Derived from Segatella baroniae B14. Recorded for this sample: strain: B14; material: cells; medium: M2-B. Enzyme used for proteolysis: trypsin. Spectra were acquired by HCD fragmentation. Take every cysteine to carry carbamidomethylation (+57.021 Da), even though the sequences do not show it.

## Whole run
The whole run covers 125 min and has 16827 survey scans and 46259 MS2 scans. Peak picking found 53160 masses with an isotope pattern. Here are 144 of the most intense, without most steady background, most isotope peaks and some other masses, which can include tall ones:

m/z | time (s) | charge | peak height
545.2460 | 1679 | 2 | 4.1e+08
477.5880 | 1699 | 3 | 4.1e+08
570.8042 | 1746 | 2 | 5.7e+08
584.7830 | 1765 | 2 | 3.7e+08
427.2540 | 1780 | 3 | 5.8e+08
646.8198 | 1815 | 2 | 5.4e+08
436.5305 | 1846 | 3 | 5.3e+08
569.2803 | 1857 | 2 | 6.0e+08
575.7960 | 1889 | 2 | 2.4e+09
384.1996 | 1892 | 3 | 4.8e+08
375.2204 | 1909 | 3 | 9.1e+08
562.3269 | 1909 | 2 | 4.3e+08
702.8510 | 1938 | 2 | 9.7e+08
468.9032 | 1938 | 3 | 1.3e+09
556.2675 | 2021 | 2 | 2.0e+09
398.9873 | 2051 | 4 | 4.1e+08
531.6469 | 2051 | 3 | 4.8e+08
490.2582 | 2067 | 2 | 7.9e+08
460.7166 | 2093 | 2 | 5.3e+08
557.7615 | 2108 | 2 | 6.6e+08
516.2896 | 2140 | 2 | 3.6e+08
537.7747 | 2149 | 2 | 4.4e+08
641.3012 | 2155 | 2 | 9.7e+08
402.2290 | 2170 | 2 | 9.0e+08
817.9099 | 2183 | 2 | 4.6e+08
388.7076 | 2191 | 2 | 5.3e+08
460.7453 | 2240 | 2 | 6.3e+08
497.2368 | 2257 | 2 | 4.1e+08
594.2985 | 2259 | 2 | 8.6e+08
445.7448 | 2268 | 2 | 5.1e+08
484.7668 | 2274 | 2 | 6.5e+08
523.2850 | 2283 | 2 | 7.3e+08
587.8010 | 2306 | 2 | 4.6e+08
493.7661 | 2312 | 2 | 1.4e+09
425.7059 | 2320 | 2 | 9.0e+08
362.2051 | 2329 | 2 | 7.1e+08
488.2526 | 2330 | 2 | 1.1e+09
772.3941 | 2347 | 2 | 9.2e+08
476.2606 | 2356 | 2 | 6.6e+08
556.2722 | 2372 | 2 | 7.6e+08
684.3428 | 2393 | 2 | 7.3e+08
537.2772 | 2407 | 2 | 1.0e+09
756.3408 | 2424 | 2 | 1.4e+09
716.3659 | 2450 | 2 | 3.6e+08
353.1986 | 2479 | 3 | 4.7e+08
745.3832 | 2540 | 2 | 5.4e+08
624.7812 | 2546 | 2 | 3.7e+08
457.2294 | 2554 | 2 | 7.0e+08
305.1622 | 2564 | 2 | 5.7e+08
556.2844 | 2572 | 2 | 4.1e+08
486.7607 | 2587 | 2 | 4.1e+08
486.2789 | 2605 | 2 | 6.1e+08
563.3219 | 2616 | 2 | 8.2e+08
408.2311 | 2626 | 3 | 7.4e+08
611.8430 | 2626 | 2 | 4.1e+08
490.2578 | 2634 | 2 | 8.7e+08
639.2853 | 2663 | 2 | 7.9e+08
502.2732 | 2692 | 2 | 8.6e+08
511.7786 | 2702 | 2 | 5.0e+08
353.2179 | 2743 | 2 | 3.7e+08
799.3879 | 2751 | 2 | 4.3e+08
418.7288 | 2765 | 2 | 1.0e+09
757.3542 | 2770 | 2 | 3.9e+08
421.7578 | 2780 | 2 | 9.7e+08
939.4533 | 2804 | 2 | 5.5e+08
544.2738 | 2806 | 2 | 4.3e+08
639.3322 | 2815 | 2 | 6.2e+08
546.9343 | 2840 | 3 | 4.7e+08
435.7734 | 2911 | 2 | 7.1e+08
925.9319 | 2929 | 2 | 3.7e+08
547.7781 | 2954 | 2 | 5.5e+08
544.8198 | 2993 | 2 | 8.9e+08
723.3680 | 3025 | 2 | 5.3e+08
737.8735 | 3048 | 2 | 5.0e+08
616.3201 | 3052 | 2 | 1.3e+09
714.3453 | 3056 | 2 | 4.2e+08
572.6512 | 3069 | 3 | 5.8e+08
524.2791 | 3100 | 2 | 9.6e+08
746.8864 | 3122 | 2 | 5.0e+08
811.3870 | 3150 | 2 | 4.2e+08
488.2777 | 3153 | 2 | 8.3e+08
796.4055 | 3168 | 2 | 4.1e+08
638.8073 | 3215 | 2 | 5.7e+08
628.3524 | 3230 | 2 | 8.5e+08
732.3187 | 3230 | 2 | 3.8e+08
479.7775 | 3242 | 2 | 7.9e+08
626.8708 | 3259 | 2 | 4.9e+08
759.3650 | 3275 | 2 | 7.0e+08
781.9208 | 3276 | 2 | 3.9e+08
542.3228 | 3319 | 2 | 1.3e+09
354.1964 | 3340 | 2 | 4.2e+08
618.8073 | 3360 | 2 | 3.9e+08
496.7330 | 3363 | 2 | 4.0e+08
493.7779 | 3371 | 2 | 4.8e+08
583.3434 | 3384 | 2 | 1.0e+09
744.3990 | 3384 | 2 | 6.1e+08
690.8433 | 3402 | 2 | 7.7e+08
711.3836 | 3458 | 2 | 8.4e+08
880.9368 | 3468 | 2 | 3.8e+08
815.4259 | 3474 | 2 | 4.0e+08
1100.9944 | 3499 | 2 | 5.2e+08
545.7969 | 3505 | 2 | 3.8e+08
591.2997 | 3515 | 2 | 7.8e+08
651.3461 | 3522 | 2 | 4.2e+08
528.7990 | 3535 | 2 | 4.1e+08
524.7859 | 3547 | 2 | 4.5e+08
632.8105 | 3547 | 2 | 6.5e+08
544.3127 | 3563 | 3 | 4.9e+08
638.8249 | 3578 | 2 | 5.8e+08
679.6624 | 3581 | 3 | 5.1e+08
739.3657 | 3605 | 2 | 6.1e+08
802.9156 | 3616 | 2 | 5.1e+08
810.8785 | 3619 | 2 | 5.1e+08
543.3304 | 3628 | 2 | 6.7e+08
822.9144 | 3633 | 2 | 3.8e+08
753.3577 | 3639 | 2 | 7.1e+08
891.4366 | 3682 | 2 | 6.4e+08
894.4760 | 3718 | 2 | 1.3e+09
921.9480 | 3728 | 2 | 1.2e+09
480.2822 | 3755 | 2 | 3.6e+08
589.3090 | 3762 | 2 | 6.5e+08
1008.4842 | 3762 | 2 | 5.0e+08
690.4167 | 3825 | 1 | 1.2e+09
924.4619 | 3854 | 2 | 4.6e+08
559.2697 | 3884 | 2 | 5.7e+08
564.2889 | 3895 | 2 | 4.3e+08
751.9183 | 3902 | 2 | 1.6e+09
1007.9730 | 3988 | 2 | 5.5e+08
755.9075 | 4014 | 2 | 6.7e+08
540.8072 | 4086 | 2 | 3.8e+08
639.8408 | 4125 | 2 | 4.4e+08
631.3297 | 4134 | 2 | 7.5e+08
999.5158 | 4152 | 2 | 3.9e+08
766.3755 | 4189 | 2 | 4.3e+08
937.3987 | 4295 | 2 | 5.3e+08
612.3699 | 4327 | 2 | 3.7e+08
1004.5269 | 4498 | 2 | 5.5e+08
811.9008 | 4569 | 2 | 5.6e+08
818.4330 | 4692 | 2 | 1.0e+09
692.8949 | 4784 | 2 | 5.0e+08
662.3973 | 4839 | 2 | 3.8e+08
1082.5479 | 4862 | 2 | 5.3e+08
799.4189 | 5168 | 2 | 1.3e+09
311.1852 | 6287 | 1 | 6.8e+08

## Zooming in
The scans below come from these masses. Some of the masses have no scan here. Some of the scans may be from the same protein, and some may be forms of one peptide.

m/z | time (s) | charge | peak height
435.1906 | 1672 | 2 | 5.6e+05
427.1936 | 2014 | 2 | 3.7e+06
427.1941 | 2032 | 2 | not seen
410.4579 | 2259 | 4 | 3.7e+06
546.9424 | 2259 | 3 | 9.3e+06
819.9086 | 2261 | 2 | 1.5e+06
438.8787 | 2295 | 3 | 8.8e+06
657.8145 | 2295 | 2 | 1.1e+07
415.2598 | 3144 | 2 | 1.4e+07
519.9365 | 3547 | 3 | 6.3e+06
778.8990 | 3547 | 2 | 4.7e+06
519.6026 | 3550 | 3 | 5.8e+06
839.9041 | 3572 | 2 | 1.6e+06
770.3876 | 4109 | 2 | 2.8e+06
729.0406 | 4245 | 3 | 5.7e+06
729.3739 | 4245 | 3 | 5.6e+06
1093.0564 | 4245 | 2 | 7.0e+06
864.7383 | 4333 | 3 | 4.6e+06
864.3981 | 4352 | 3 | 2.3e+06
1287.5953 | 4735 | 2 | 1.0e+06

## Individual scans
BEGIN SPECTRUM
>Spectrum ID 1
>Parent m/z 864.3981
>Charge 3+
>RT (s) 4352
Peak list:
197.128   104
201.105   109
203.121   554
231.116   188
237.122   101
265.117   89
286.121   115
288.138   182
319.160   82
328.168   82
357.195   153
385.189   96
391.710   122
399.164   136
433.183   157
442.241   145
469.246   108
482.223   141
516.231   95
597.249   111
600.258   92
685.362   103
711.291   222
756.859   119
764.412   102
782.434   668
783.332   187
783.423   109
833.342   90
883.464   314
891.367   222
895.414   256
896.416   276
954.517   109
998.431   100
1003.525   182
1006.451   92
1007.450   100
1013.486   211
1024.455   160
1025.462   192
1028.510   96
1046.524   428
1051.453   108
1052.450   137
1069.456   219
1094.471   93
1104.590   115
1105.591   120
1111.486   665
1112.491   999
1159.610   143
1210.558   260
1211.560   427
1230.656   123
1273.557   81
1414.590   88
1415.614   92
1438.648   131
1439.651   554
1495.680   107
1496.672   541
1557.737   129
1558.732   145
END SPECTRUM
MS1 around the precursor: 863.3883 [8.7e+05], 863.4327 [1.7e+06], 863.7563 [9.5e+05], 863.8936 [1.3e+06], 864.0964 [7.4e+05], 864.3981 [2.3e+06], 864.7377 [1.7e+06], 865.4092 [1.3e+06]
Top candidate: QLEDNPWDAYEAIYTPGSVHTGK
Est. probability: 90%
Other contenders: -
Ion assignments: 442.241: y4, 685.362: y7, 391.710: y8 2+, 883.464: y9, 1046.524: y10, 1159.610: y11, 1230.656: y12, 600.258: b5, 998.431: b8, 1069.456: b9, 764.412: y8-H2O, 1028.510: y10-H2O, 1051.453: b9-H2O, 1414.590: b12-H2O, 1052.450: b9-H2O isotope

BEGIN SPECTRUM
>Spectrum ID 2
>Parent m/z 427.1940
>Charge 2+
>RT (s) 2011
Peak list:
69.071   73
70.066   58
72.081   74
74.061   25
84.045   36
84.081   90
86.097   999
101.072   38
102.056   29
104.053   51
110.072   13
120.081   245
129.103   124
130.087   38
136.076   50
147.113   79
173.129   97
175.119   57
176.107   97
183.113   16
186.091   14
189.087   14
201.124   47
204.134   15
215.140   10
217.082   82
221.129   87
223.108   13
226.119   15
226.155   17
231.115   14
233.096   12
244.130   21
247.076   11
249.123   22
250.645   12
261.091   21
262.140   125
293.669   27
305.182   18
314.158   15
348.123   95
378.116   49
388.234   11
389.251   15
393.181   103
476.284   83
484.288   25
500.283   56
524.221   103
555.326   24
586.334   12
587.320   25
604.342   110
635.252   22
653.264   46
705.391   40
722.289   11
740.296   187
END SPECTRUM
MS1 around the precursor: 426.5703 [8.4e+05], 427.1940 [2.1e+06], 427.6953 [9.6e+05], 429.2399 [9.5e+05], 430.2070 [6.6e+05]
Top candidate: ISEMMDK
Est. probability: 99%
Other contenders: -
Ion assignments: 147.113: y1, 262.140: y2, 393.181: y3, 524.221: y4, 653.264: y5, 740.296: y6, 201.124: b2, 129.103: y1-H2O, 130.087: y1-NH3, 244.130: y2-H2O, 635.252: y5-H2O, 722.289: y6-H2O, 183.113: b2-H2O, 173.129: a2, 189.087: int SE-CO, 217.082: int SE, 233.096: int EM-CO, 247.076: int MD, 261.091: int EM, 348.123: int SEM, 378.116: int MMD, 84.045: immonium E-H2O, 84.081: immonium K-NH3, 86.097: immonium L/I, 102.056: immonium E, 104.053: immonium M
Probable co-eluting peptide: FTQSTLR, charge 2, m/z 426.73; its peaks: 175.119: y1, 249.123: b2, 389.251: y3, 476.284: y4, 604.342: y5, 705.391: y6

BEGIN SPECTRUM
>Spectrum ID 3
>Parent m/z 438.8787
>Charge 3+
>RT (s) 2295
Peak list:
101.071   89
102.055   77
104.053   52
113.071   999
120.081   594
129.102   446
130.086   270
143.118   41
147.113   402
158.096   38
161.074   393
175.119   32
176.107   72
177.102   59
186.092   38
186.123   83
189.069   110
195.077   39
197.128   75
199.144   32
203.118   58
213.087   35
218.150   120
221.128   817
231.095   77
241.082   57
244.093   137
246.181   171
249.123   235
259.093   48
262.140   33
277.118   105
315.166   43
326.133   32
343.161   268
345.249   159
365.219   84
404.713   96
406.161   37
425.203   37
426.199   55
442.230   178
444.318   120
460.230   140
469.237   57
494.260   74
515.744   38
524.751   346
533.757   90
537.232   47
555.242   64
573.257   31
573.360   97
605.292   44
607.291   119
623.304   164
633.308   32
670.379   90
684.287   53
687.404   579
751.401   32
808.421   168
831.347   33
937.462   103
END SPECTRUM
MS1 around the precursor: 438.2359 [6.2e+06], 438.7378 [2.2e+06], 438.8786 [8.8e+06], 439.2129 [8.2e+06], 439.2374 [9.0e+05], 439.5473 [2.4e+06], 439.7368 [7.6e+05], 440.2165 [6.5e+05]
Top candidate: TFEEGKEEFAK
Est. probability: 99%
Other contenders: -
Ion assignments: 147.113: y1, 218.150: y2, 365.219: y3, 494.260: y4, 623.304: y5, 751.401: y6, 808.421: y7, 404.713: y7 2+, 937.462: y8, 469.237: y8 2+, 533.757: y9 2+, 607.291: y10 2+, 249.123: b2, 129.102: y1-H2O, 130.086: y1-NH3, 605.292: y5-H2O, 460.230: y8-H2O 2+, 524.751: y9-H2O 2+, 221.128: a2, 186.123: int GK, 241.082: int EE-H2O, 259.093: int EE, 277.118: int FE, 315.166: int EGK, 406.161: int FEE, 102.055: immonium E, 120.081: immonium F

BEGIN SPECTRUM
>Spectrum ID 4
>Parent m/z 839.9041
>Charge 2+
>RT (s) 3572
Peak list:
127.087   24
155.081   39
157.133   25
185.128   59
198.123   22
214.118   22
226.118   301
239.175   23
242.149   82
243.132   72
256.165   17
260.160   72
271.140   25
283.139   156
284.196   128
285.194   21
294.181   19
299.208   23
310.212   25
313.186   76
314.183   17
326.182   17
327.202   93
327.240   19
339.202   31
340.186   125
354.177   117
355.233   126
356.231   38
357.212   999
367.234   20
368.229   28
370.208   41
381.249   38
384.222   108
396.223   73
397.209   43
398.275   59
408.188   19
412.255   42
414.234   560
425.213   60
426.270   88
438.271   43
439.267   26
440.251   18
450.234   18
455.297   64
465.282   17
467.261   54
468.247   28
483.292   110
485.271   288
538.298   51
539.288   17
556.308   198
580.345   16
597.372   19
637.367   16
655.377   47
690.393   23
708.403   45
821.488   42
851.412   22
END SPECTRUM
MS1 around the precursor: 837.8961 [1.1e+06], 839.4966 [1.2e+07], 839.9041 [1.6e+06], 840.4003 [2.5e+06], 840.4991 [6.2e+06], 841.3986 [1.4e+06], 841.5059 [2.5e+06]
Top candidate: QDGSQAQLGEELEFK
Est. probability: 60%
Other contenders: -
Ion assignments: 294.181: y2, 851.412: y7

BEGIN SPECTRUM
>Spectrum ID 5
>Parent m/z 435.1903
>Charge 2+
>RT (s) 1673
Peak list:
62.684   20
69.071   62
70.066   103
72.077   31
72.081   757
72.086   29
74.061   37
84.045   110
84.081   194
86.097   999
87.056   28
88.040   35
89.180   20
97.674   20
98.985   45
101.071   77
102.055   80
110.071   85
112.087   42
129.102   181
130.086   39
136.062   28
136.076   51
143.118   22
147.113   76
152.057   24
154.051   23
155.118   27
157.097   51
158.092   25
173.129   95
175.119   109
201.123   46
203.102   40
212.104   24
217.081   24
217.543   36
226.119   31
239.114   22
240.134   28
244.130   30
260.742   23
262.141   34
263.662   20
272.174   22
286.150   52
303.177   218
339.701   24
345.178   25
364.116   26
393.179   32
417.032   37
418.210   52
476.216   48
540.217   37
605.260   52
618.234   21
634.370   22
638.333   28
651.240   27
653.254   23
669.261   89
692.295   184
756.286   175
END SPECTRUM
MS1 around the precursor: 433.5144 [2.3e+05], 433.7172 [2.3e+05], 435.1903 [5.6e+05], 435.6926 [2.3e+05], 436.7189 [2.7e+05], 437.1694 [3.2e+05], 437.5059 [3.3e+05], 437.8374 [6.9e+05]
Against scan 2, this peptide measures about 15.99 Da heavier. Shared peaks include scan 2's b2, y1, y2 and y3. Moved by the same mass: that scan's y4 to 540.217, y5 to 669.261, y6 to 756.286.
Top candidate: ISEM[Oxidation]MDK
Est. probability: 90%
Other contenders: ISEMM[Oxidation]DK, probability 10%
Ion assignments under the best match: 147.113: y1, 262.141: y2, 393.179: y3, 540.217: y4, 669.261: y5, 756.286: y6, 201.123: b2, 129.102: y1-H2O, 130.086: y1-NH3, 244.130: y2-H2O, 476.216: y4-CH4SO, 605.260: y5-CH4SO, 651.240: y5-H2O, 692.295: y6-CH4SO, 173.129: a2, 364.116: int SEM[Oxidation], 84.045: immonium E-H2O, 84.081: immonium K-NH3, 86.097: immonium L/I, 88.040: immonium D, 102.055: immonium E

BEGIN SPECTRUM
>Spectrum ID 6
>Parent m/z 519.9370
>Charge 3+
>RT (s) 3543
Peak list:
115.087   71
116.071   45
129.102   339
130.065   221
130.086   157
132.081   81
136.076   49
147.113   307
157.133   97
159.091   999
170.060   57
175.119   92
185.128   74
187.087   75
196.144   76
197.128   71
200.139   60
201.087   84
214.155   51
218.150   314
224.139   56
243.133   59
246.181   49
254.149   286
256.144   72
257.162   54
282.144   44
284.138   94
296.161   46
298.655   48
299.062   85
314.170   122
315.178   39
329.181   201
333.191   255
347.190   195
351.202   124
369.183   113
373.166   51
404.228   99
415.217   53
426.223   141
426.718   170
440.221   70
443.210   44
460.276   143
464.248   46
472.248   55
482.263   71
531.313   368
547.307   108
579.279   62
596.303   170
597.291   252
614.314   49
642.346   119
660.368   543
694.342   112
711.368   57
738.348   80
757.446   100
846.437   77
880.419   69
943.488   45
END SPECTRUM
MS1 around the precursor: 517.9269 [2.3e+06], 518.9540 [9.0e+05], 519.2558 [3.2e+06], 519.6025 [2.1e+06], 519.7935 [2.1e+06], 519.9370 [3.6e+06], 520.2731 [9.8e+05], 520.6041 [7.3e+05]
Top candidate: QLKEDPWEAIEAK as its M+1 isotope
Est. probability: 99%
Other contenders: -
Ion assignments: 147.113: y1, 218.150: y2, 347.190: y3, 460.276: y4, 531.313: y5, 846.437: y7, 943.488: y8, 472.248: y8 2+, 614.314: b5, 711.368: b6, 129.102: y1-H2O, 130.086: y1-NH3, 200.139: y2-H2O, 329.181: y3-H2O, 642.346: y6-H2O, 224.139: b2-H2O, 482.263: b4-NH3, 596.303: b5-H2O, 597.291: b5-NH3, 298.655: b5-H2O 2+, 694.342: b6-NH3, 880.419: b7-NH3, 440.221: b7-H2O 2+, 214.155: a2, 157.133: int AI-CO, 185.128: int AI, 201.087: int EA, 243.133: int IE, 256.144: int PW-CO, 284.138: int PW, 296.161: int EAI-H2O, 314.170: int EAI, 443.210: int EAIE, 159.091: immonium W

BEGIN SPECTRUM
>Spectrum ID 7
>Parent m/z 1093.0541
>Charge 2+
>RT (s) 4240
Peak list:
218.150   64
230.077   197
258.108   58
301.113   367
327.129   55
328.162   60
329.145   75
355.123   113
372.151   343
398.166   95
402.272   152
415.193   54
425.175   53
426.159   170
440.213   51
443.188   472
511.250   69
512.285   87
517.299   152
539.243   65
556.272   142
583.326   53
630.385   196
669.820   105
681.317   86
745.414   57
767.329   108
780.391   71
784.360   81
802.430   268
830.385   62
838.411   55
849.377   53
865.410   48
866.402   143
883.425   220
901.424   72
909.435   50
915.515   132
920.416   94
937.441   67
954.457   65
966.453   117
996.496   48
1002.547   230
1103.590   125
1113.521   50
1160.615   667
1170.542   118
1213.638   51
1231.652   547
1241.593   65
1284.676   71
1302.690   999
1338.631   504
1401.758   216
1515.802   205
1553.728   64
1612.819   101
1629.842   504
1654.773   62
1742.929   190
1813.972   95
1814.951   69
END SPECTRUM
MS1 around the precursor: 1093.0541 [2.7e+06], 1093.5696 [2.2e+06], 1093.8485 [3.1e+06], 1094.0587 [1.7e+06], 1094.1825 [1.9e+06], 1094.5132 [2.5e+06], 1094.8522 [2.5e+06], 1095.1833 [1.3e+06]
Top candidate: NDAAAINNVAAGTSLGDIDALAK
Est. probability: 99%
Other contenders: -
Ion assignments: 218.150: y2, 402.272: y4, 517.299: y5, 630.385: y6, 745.414: y7, 802.430: y8, 915.515: y9, 1002.547: y10, 1103.590: y11, 1160.615: y12, 1231.652: y13, 1302.690: y14, 1401.758: y15, 1515.802: y16, 1629.842: y17, 1742.929: y18, 1813.972: y19, 230.077: b2, 301.113: b3, 372.151: b4, 443.188: b5, 556.272: b6, 784.360: b8, 883.425: b9, 954.457: b10, 1213.638: y13-H2O, 1284.676: y14-H2O, 1612.819: y17-NH3, 355.123: b4-NH3, 425.175: b5-H2O, 426.159: b5-NH3, 539.243: b6-NH3, 767.329: b8-NH3, 865.410: b9-H2O, 866.402: b9-NH3, 937.441: b10-NH3, 415.193: a5, 258.108: int DAA, 328.162: int NNV, 329.145: int DAAA

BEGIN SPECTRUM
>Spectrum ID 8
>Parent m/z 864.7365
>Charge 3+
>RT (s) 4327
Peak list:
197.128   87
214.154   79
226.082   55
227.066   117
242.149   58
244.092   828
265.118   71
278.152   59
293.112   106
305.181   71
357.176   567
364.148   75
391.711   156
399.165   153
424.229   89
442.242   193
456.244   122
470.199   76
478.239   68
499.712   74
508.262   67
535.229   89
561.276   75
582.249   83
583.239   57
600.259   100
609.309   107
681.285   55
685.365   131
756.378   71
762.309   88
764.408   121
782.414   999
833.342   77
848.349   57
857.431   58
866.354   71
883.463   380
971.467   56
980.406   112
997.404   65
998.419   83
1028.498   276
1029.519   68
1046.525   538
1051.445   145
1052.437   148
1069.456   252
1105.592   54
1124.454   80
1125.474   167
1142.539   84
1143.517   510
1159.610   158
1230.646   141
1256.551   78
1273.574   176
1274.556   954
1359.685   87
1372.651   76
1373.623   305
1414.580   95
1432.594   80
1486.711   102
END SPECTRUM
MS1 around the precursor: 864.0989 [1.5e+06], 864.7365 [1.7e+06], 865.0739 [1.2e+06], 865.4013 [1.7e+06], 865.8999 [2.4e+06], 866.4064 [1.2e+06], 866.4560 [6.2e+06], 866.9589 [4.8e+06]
Top candidate: QLEDNPWDAYEAIYTPGSVHTGK as its M+1 isotope
Est. probability: 99%
Other contenders: -
Ion assignments: 305.181: y3, 442.242: y4, 685.365: y7, 782.414: y8, 391.711: y8 2+, 883.463: y9, 1046.525: y10, 1159.610: y11, 1230.646: y12, 1359.685: y13, 242.149: b2, 600.259: b5, 998.419: b8, 1069.456: b9, 1432.594: b12, 424.229: y4-H2O, 764.408: y8-H2O, 582.249: b5-H2O, 583.239: b5-NH3, 980.406: b8-H2O, 1051.445: b9-H2O, 1052.437: b9-NH3, 1414.580: b12-H2O, 214.154: a2, 265.118: int YT, 293.112: int YE, 364.148: int AYE, 399.165: int PWD, 470.199: int PWDA, 478.239: int PGSVH, 762.309: int PWDAYE

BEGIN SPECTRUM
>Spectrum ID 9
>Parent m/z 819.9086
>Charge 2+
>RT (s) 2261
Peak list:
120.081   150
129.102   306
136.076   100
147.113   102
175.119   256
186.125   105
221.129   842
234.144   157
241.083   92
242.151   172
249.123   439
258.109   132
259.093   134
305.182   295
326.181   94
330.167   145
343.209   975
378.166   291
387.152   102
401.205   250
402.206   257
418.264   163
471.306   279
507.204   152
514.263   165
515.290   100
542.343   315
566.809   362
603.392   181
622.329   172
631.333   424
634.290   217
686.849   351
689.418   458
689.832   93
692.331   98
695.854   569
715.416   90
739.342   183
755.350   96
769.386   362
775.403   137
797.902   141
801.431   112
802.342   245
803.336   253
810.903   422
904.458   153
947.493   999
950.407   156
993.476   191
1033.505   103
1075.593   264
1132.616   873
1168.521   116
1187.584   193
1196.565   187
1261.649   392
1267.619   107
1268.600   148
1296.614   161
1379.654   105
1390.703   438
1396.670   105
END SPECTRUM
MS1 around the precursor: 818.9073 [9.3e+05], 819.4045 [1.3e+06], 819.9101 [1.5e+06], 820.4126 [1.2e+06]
Compared with scan 3, this peptide measures about 324.19 Da heavier. The peaks in common include that scan's b2. Shifted by that mass: that scan's y1 to 471.306 (y4 here), y2 to 542.343 (y5 here), y3 to 689.418 (y6 here), y5 to 947.493 (y8 here), y6 to 1075.593 (y9 here).
Top candidate: TFEEGKEEFAKPAR
Est. probability: 99%
Other contenders: -
Ion assignments: 175.119: y1, 343.209: y3, 471.306: y4, 542.343: y5, 689.418: y6, 947.493: y8, 1075.593: y9, 1132.616: y10, 566.809: y10 2+, 1261.649: y11, 631.333: y11 2+, 1390.703: y12, 695.854: y12 2+, 769.386: y13 2+, 249.123: b2, 378.166: b3, 507.204: b4, 692.331: b6, 950.407: b8, 1168.521: b10, 1296.614: b11, 326.181: y3-NH3, 801.431: y7-NH3, 622.329: y11-H2O 2+, 686.849: y12-H2O 2+, 221.129: a2, 810.903: prec-H2O 2+, 186.125: int GK, 241.083: int EE-H2O, 259.093: int EE, 120.081: immonium F

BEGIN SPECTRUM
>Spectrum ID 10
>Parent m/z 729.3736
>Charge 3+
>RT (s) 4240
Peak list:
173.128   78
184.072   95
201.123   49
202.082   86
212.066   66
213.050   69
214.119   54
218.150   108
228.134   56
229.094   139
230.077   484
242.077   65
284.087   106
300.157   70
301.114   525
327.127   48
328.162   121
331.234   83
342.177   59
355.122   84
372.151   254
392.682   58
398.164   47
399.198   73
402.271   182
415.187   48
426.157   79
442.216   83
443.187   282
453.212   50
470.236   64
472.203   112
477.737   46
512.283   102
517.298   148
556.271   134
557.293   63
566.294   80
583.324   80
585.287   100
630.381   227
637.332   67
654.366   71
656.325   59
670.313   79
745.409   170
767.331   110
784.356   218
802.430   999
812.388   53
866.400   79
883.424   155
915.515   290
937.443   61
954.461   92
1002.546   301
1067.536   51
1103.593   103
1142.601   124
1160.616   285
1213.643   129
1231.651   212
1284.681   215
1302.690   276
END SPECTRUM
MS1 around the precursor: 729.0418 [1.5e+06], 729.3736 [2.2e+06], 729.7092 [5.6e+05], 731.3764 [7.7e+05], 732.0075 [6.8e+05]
Top candidate: NDAAAINNVAAGTSLGDIDALAK as its M+1 isotope
Est. probability: 99%
Other contenders: -
Ion assignments: 218.150: y2, 331.234: y3, 402.271: y4, 517.298: y5, 630.381: y6, 745.409: y7, 802.430: y8, 915.515: y9, 1002.546: y10, 1103.593: y11, 1160.616: y12, 1231.651: y13, 1302.690: y14, 230.077: b2, 301.114: b3, 372.151: b4, 443.187: b5, 556.271: b6, 670.313: b7, 784.356: b8, 883.424: b9, 954.461: b10, 201.123: y2-NH3, 1142.601: y12-H2O, 1213.643: y13-H2O, 1284.681: y14-H2O, 212.066: b2-H2O, 213.050: b2-NH3, 284.087: b3-NH3, 355.122: b4-NH3, 426.157: b5-NH3, 767.331: b8-NH3, 866.400: b9-NH3, 937.443: b10-NH3, 202.082: a2, 214.119: int NV, 228.134: int IN, 229.094: int NN, 300.157: int IDA, 328.162: int NNV, 342.177: int INN, 399.198: int NNVA

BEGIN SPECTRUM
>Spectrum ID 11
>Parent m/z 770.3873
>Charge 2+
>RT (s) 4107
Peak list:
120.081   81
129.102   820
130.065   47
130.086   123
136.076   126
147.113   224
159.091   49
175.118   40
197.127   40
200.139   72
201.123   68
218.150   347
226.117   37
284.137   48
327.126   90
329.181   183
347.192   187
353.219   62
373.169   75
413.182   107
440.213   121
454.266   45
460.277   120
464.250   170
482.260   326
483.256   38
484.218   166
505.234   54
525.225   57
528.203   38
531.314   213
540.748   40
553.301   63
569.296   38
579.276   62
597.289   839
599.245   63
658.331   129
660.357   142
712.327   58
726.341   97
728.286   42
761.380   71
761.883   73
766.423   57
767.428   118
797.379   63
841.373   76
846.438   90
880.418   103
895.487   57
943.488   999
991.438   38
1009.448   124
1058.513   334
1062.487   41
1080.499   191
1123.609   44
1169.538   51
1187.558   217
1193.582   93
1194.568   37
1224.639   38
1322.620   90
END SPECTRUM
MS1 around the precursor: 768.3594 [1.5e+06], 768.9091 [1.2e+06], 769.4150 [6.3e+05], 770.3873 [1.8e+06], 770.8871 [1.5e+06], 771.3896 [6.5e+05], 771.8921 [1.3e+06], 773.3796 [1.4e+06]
Top candidate: [Gln->pyro-Glu]-QLKEDPWEAIEAK
Est. probability: 99%
Other contenders: -
Ion assignments: 147.113: y1, 218.150: y2, 347.192: y3, 460.277: y4, 531.314: y5, 660.357: y6, 846.438: y7, 943.488: y8, 1058.513: y9, 1187.558: y10, 658.331: y11 2+, 353.219: b3, 482.260: b4, 597.289: b5, 880.418: b7, 505.234: b8 2+, 1080.499: b9, 540.748: b9 2+, 1193.582: b10, 1322.620: b11, 129.102: y1-H2O, 130.086: y1-NH3, 200.139: y2-H2O, 201.123: y2-NH3, 329.181: y3-H2O, 1169.538: y10-H2O, 464.250: b4-H2O, 579.276: b5-H2O, 1062.487: b9-H2O, 197.127: a2, 454.266: a4, 569.296: a5, 761.380: prec-H2O 2+, 284.137: int PW, 373.169: int KED, 413.182: int PWE, 484.218: int PWEA, 726.341: int PWEAIE, 159.091: immonium W, 761.883: prec-H2O 2+ isotope

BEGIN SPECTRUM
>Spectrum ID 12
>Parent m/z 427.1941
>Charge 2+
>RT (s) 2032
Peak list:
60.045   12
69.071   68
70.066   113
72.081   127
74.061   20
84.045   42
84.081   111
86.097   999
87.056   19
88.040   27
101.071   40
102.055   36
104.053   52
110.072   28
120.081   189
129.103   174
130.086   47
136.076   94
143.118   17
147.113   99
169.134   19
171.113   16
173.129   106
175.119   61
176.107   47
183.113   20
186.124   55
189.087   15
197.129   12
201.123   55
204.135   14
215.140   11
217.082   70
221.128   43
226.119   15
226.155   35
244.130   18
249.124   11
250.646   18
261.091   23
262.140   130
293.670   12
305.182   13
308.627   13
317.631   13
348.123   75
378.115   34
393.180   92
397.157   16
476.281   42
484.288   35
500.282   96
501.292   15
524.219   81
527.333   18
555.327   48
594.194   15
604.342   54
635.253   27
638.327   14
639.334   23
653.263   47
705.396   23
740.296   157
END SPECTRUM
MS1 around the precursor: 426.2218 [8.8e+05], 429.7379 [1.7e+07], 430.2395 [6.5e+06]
Same precursor as scan 2 and at about the same time. The peaks in common include scan 2's b2, y1, y2, y3, y4, y5 and y6.
Top candidate: ISEMMDK
Est. probability: 99%
Other contenders: -
Ion assignments: 147.113: y1, 262.140: y2, 393.180: y3, 524.219: y4, 653.263: y5, 740.296: y6, 201.123: b2, 129.103: y1-H2O, 130.086: y1-NH3, 244.130: y2-H2O, 635.253: y5-H2O, 183.113: b2-H2O, 173.129: a2, 189.087: int SE-CO, 217.082: int SE, 261.091: int EM, 348.123: int SEM, 378.115: int MMD, 60.045: immonium S, 84.045: immonium E-H2O, 84.081: immonium K-NH3, 86.097: immonium L/I, 88.040: immonium D, 102.055: immonium E, 104.053: immonium M

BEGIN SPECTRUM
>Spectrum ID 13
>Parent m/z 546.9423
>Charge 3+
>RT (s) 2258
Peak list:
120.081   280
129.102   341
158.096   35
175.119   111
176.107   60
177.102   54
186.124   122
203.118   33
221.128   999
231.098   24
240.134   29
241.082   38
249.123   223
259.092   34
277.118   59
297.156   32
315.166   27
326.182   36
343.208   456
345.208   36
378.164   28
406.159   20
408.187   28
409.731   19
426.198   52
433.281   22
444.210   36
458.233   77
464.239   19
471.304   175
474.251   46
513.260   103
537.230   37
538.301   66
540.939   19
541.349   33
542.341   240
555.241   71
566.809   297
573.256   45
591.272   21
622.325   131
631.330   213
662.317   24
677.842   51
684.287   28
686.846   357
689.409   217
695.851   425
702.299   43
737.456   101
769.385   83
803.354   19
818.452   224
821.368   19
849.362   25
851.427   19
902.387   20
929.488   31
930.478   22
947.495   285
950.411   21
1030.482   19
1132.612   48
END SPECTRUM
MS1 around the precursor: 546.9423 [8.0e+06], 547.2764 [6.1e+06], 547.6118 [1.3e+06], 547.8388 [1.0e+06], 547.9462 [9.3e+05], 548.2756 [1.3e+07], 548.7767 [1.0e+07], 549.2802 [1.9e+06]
The same neutral mass as scan 9, in a different charge state and at about the same time. Shared peaks include that scan's y5, y6, y8, y10, y10 2+, y11 2+, y12 2+ and y13 2+.
Top candidate: TFEEGKEEFAKPAR
Est. probability: 99%
Other contenders: -
Ion assignments: 175.119: y1, 343.208: y3, 471.304: y4, 542.341: y5, 689.409: y6, 345.208: y6 2+, 818.452: y7, 409.731: y7 2+, 947.495: y8, 474.251: y8 2+, 538.301: y9 2+, 1132.612: y10, 566.809: y10 2+, 631.330: y11 2+, 695.851: y12 2+, 464.239: y12 3+, 769.385: y13 2+, 513.260: y13 3+, 249.123: b2, 378.164: b3, 821.368: b7, 950.411: b8, 326.182: y3-NH3, 929.488: y8-H2O, 622.325: y11-H2O 2+, 686.846: y12-H2O 2+, 803.354: b7-H2O, 221.128: a2, 540.939: prec-H2O 3+, 186.124: int GK, 231.098: int EE-CO, 241.082: int EE-H2O, 259.092: int EE, 277.118: int FE, 297.156: int EGK-H2O, 315.166: int EGK, 406.159: int FEE, 444.210: int EEGK, 120.081: immonium F

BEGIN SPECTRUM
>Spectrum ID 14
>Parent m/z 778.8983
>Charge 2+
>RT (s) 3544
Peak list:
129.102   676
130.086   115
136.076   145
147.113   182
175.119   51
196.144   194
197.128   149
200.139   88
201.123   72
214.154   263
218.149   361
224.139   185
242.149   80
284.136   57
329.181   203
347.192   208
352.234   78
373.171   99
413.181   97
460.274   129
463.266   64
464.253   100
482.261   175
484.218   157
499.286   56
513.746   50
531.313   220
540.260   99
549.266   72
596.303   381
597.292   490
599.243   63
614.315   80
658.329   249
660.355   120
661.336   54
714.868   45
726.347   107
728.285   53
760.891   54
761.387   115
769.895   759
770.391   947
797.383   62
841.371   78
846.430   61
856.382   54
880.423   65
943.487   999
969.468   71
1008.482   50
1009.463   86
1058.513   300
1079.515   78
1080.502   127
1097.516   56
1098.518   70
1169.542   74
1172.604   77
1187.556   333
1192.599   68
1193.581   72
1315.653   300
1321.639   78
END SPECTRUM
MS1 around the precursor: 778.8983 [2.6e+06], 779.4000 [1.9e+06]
Compared with scan 11, the neutral mass is about 17.02 Da heavier. Recurring here: scan 11's y4, y5, y6, y7, y8, y9, y10 and y11 2+. Shifted by that mass, divided by the ion's charge: scan 11's b4 to 499.286, b5 to 614.315, b8 2+ to 513.746, b9 to 1097.516, b9 2+ to 549.266.
Top candidate: QLKEDPWEAIEAK
Est. probability: 99%
Other contenders: -
Ion assignments: 147.113: y1, 218.149: y2, 347.192: y3, 460.274: y4, 531.313: y5, 660.355: y6, 846.430: y7, 943.487: y8, 1058.513: y9, 1187.556: y10, 1315.653: y11, 658.329: y11 2+, 714.868: y12 2+, 242.149: b2, 499.286: b4, 614.315: b5, 513.746: b8 2+, 1097.516: b9, 549.266: b9 2+, 129.102: y1-H2O, 130.086: y1-NH3, 200.139: y2-H2O, 201.123: y2-NH3, 329.181: y3-H2O, 1169.542: y10-H2O, 224.139: b2-H2O, 352.234: b3-H2O, 482.261: b4-NH3, 596.303: b5-H2O, 597.292: b5-NH3, 880.423: b7-NH3, 1008.482: b8-H2O, 1009.463: b8-NH3, 1079.515: b9-H2O, 1080.502: b9-NH3, 540.260: b9-H2O 2+, 1192.599: b10-H2O, 1193.581: b10-NH3, 1321.639: b11-H2O, 214.154: a2, 769.895: prec-H2O 2+, 770.391: prec-NH3 2+, 373.171: int KED, 413.181: int PWE, 484.218: int PWEA, 726.347: int PWEAIE, 1098.518: b9 isotope

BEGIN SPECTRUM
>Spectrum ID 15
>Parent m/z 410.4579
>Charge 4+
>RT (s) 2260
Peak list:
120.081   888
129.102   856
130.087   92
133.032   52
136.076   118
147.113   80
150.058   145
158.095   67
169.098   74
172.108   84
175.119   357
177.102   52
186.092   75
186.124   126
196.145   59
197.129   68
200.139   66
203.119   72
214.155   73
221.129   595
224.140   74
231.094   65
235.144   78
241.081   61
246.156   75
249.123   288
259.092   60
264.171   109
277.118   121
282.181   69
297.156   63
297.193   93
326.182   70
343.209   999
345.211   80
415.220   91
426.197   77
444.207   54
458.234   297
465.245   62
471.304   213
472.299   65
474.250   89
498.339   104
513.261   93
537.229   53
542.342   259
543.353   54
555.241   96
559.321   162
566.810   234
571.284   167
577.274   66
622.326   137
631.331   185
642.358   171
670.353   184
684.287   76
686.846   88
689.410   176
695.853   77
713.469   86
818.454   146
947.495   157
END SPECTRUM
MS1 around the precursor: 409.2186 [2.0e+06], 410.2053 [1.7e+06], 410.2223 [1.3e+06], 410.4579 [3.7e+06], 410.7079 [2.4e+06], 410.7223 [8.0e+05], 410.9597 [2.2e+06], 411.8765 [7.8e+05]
The same neutral mass as scan 9, at another charge and at about the same time. Shared peaks include scan 9's y3, y4, y5, y6, y8, y10 2+, y11 2+ and y12 2+.
Top candidate: TFEEGKEEFAKPAR
Est. probability: 99%
Other contenders: -
Ion assignments: 175.119: y1, 246.156: y2, 343.209: y3, 172.108: y3 2+, 471.304: y4, 542.342: y5, 689.410: y6, 345.211: y6 2+, 818.454: y7, 947.495: y8, 474.250: y8 2+, 566.810: y10 2+, 631.331: y11 2+, 695.853: y12 2+, 513.261: y13 3+, 249.123: b2, 158.095: y1-NH3, 326.182: y3-NH3, 465.245: y8-H2O 2+, 622.326: y11-H2O 2+, 686.846: y12-H2O 2+, 221.129: a2, 169.098: int PA, 186.124: int GK, 200.139: int AK, 241.081: int EE-H2O, 259.092: int EE, 277.118: int FE, 297.193: int AKP, 444.207: int EEGK, 120.081: immonium F

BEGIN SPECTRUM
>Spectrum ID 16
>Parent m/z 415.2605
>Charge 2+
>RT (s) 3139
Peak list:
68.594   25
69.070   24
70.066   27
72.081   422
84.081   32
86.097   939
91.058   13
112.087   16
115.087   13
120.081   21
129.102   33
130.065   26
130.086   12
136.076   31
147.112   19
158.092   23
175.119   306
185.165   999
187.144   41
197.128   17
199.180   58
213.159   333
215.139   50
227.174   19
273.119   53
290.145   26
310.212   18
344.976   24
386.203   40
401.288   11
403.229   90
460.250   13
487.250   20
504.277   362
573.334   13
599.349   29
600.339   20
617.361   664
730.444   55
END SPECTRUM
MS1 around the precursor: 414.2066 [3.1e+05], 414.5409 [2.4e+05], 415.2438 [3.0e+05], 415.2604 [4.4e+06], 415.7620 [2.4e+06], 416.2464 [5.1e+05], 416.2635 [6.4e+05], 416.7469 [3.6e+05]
Top candidate: VILTLDR
Est. probability: 65%
Other contenders: VIITLDR, probability 35%
Ion assignments under the best match: 175.119: y1, 290.145: y2, 403.229: y3, 504.277: y4, 617.361: y5, 730.444: y6, 213.159: b2, 158.092: y1-NH3, 273.119: y2-NH3, 386.203: y3-NH3, 487.250: y4-NH3, 599.349: y5-H2O, 600.339: y5-NH3, 185.165: a2, 187.144: int LT-CO, 197.128: int LT-H2O, 199.180: int IL-CO, 215.139: int LT, 227.174: int IL, 72.081: immonium V, 86.097: immonium L/I, 112.087: immonium R-NH3

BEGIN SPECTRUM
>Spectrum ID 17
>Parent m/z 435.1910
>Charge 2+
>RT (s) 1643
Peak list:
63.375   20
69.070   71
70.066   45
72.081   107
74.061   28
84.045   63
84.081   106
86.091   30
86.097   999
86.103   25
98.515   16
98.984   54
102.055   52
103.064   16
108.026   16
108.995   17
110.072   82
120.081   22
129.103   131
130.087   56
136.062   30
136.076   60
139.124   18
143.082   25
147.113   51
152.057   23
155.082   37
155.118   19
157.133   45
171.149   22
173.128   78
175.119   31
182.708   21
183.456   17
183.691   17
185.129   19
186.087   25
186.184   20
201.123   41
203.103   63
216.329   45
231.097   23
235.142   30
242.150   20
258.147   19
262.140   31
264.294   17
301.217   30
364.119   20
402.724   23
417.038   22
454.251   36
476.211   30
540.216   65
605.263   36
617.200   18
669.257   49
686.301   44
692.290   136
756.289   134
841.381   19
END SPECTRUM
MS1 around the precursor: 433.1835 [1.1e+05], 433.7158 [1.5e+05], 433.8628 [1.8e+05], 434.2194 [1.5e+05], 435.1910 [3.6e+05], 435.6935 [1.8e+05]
Same precursor as scan 5 and at about the same time. The peaks in common include that scan's b2, y1, y2, y4, y5 and y6.
Top candidate: ISEM[Oxidation]MDK
Est. probability: 55%
Other contenders: ISEMM[Oxidation]DK, probability 45%
Ion assignments under the best match: 147.113: y1, 262.140: y2, 540.216: y4, 669.257: y5, 756.289: y6, 201.123: b2, 129.103: y1-H2O, 130.087: y1-NH3, 605.263: y5-CH4SO, 692.290: y6-CH4SO, 173.128: a2, 364.119: int SEM[Oxidation], 84.045: immonium E-H2O, 84.081: immonium K-NH3, 86.097: immonium L/I, 102.055: immonium E

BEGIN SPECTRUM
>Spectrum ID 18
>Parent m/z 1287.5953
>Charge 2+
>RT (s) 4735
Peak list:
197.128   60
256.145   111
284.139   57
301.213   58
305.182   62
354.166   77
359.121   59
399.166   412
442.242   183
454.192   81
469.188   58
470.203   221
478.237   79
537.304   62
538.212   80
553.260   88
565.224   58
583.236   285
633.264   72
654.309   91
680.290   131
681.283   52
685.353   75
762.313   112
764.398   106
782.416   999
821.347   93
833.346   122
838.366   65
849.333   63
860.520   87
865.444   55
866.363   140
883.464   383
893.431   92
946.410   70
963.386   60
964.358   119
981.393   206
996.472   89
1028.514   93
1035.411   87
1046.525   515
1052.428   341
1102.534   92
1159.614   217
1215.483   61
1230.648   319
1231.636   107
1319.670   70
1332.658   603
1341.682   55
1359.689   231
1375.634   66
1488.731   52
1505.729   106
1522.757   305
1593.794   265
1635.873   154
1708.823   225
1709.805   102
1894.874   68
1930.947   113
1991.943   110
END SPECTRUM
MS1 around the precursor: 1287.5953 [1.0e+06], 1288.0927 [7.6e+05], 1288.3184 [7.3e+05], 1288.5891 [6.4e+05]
Relative to scan 1, this peptide measures about 17.00 Da lighter. The peaks in common include that scan's y4, y7, y9, y10, y11 and y12.
Top candidate: [Gln->pyro-Glu]-QLEDNPWDAYEAIYTPGSVHTGK
Est. probability: 99%
Other contenders: -
Ion assignments: 305.182: y3, 442.242: y4, 685.353: y7, 782.416: y8, 883.464: y9, 1046.525: y10, 1159.614: y11, 1230.648: y12, 1359.689: y13, 1522.757: y14, 1593.794: y15, 1708.823: y16, 1894.874: y17, 1991.943: y18, 996.472: y18 2+, 354.166: b3, 469.188: b4, 583.236: b5, 680.290: b6, 866.363: b7, 981.393: b8, 1052.428: b9, 1215.483: b10, 764.398: y8-H2O, 865.444: y9-H2O, 1028.514: y10-H2O, 1341.682: y13-H2O, 1505.729: y14-NH3, 565.224: b5-H2O, 849.333: b7-NH3, 963.386: b8-H2O, 964.358: b8-NH3, 1035.411: b9-NH3, 197.128: a2, 256.145: int PW-CO, 284.139: int PW, 359.121: int EDN, 399.166: int PWD, 470.203: int PWDA, 478.237: int PGSVH, 633.264: int PWDAY, 762.313: int PWDAYE

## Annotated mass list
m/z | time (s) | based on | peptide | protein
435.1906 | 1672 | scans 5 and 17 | ISEM[Oxidation]MDK (site uncertain) | Small ribosomal subunit protein bS1 (D8DYU9)
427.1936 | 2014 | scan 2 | ISEMMDK | Small ribosomal subunit protein bS1 (D8DYU9)
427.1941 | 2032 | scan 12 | ISEMMDK | Small ribosomal subunit protein bS1 (D8DYU9)
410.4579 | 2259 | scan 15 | TFEEGKEEFAKPAR | Small ribosomal subunit protein bS1 (D8DYU9)
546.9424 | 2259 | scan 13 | TFEEGKEEFAKPAR | Small ribosomal subunit protein bS1 (D8DYU9)
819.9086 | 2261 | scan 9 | TFEEGKEEFAKPAR | Small ribosomal subunit protein bS1 (D8DYU9)
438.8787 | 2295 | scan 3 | TFEEGKEEFAK | Small ribosomal subunit protein bS1 (D8DYU9)
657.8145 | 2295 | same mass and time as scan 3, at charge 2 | TFEEGKEEFAK | Small ribosomal subunit protein bS1 (D8DYU9)
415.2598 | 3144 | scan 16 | VILTLDR (I or L uncertain) | Small ribosomal subunit protein bS1 (D8DYU9)
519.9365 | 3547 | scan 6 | QLKEDPWEAIEAK as its M+1 isotope | Small ribosomal subunit protein bS1 (D8DYU9)
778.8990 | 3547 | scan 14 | QLKEDPWEAIEAK | Small ribosomal subunit protein bS1 (D8DYU9)
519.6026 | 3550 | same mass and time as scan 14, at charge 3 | QLKEDPWEAIEAK | Small ribosomal subunit protein bS1 (D8DYU9)
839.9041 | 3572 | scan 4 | QDGSQAQLGEELEFK (uncertain) | Small ribosomal subunit protein bS1 (D8DYU9), if the peptide is right
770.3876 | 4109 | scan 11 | [Gln->pyro-Glu]-QLKEDPWEAIEAK | Small ribosomal subunit protein bS1 (D8DYU9)
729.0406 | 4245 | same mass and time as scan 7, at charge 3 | NDAAAINNVAAGTSLGDIDALAK | Small ribosomal subunit protein bS1 (D8DYU9)
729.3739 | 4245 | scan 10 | NDAAAINNVAAGTSLGDIDALAK as its M+1 isotope | Small ribosomal subunit protein bS1 (D8DYU9)
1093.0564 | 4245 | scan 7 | NDAAAINNVAAGTSLGDIDALAK | Small ribosomal subunit protein bS1 (D8DYU9)
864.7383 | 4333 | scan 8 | QLEDNPWDAYEAIYTPGSVHTGK as its M+1 isotope | Small ribosomal subunit protein bS1 (D8DYU9)
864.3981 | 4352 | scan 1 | QLEDNPWDAYEAIYTPGSVHTGK | Small ribosomal subunit protein bS1 (D8DYU9)
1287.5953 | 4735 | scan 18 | [Gln->pyro-Glu]-QLEDNPWDAYEAIYTPGSVHTGK | Small ribosomal subunit protein bS1 (D8DYU9)

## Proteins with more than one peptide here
- Scans 1, 2, 3, 5, 6, 7, 8, 9, 10, 11, 12, 13, 14, 15, 16, 17 and 18: 7 peptides of Small ribosomal subunit protein bS1 (PBR_2594, D8DYU9, Segatella baroniae). These scans cover residues 352-358, 369-381, 456-485, 539-552 and 561-583 of its 593 residues. Scan 4 may belong here too.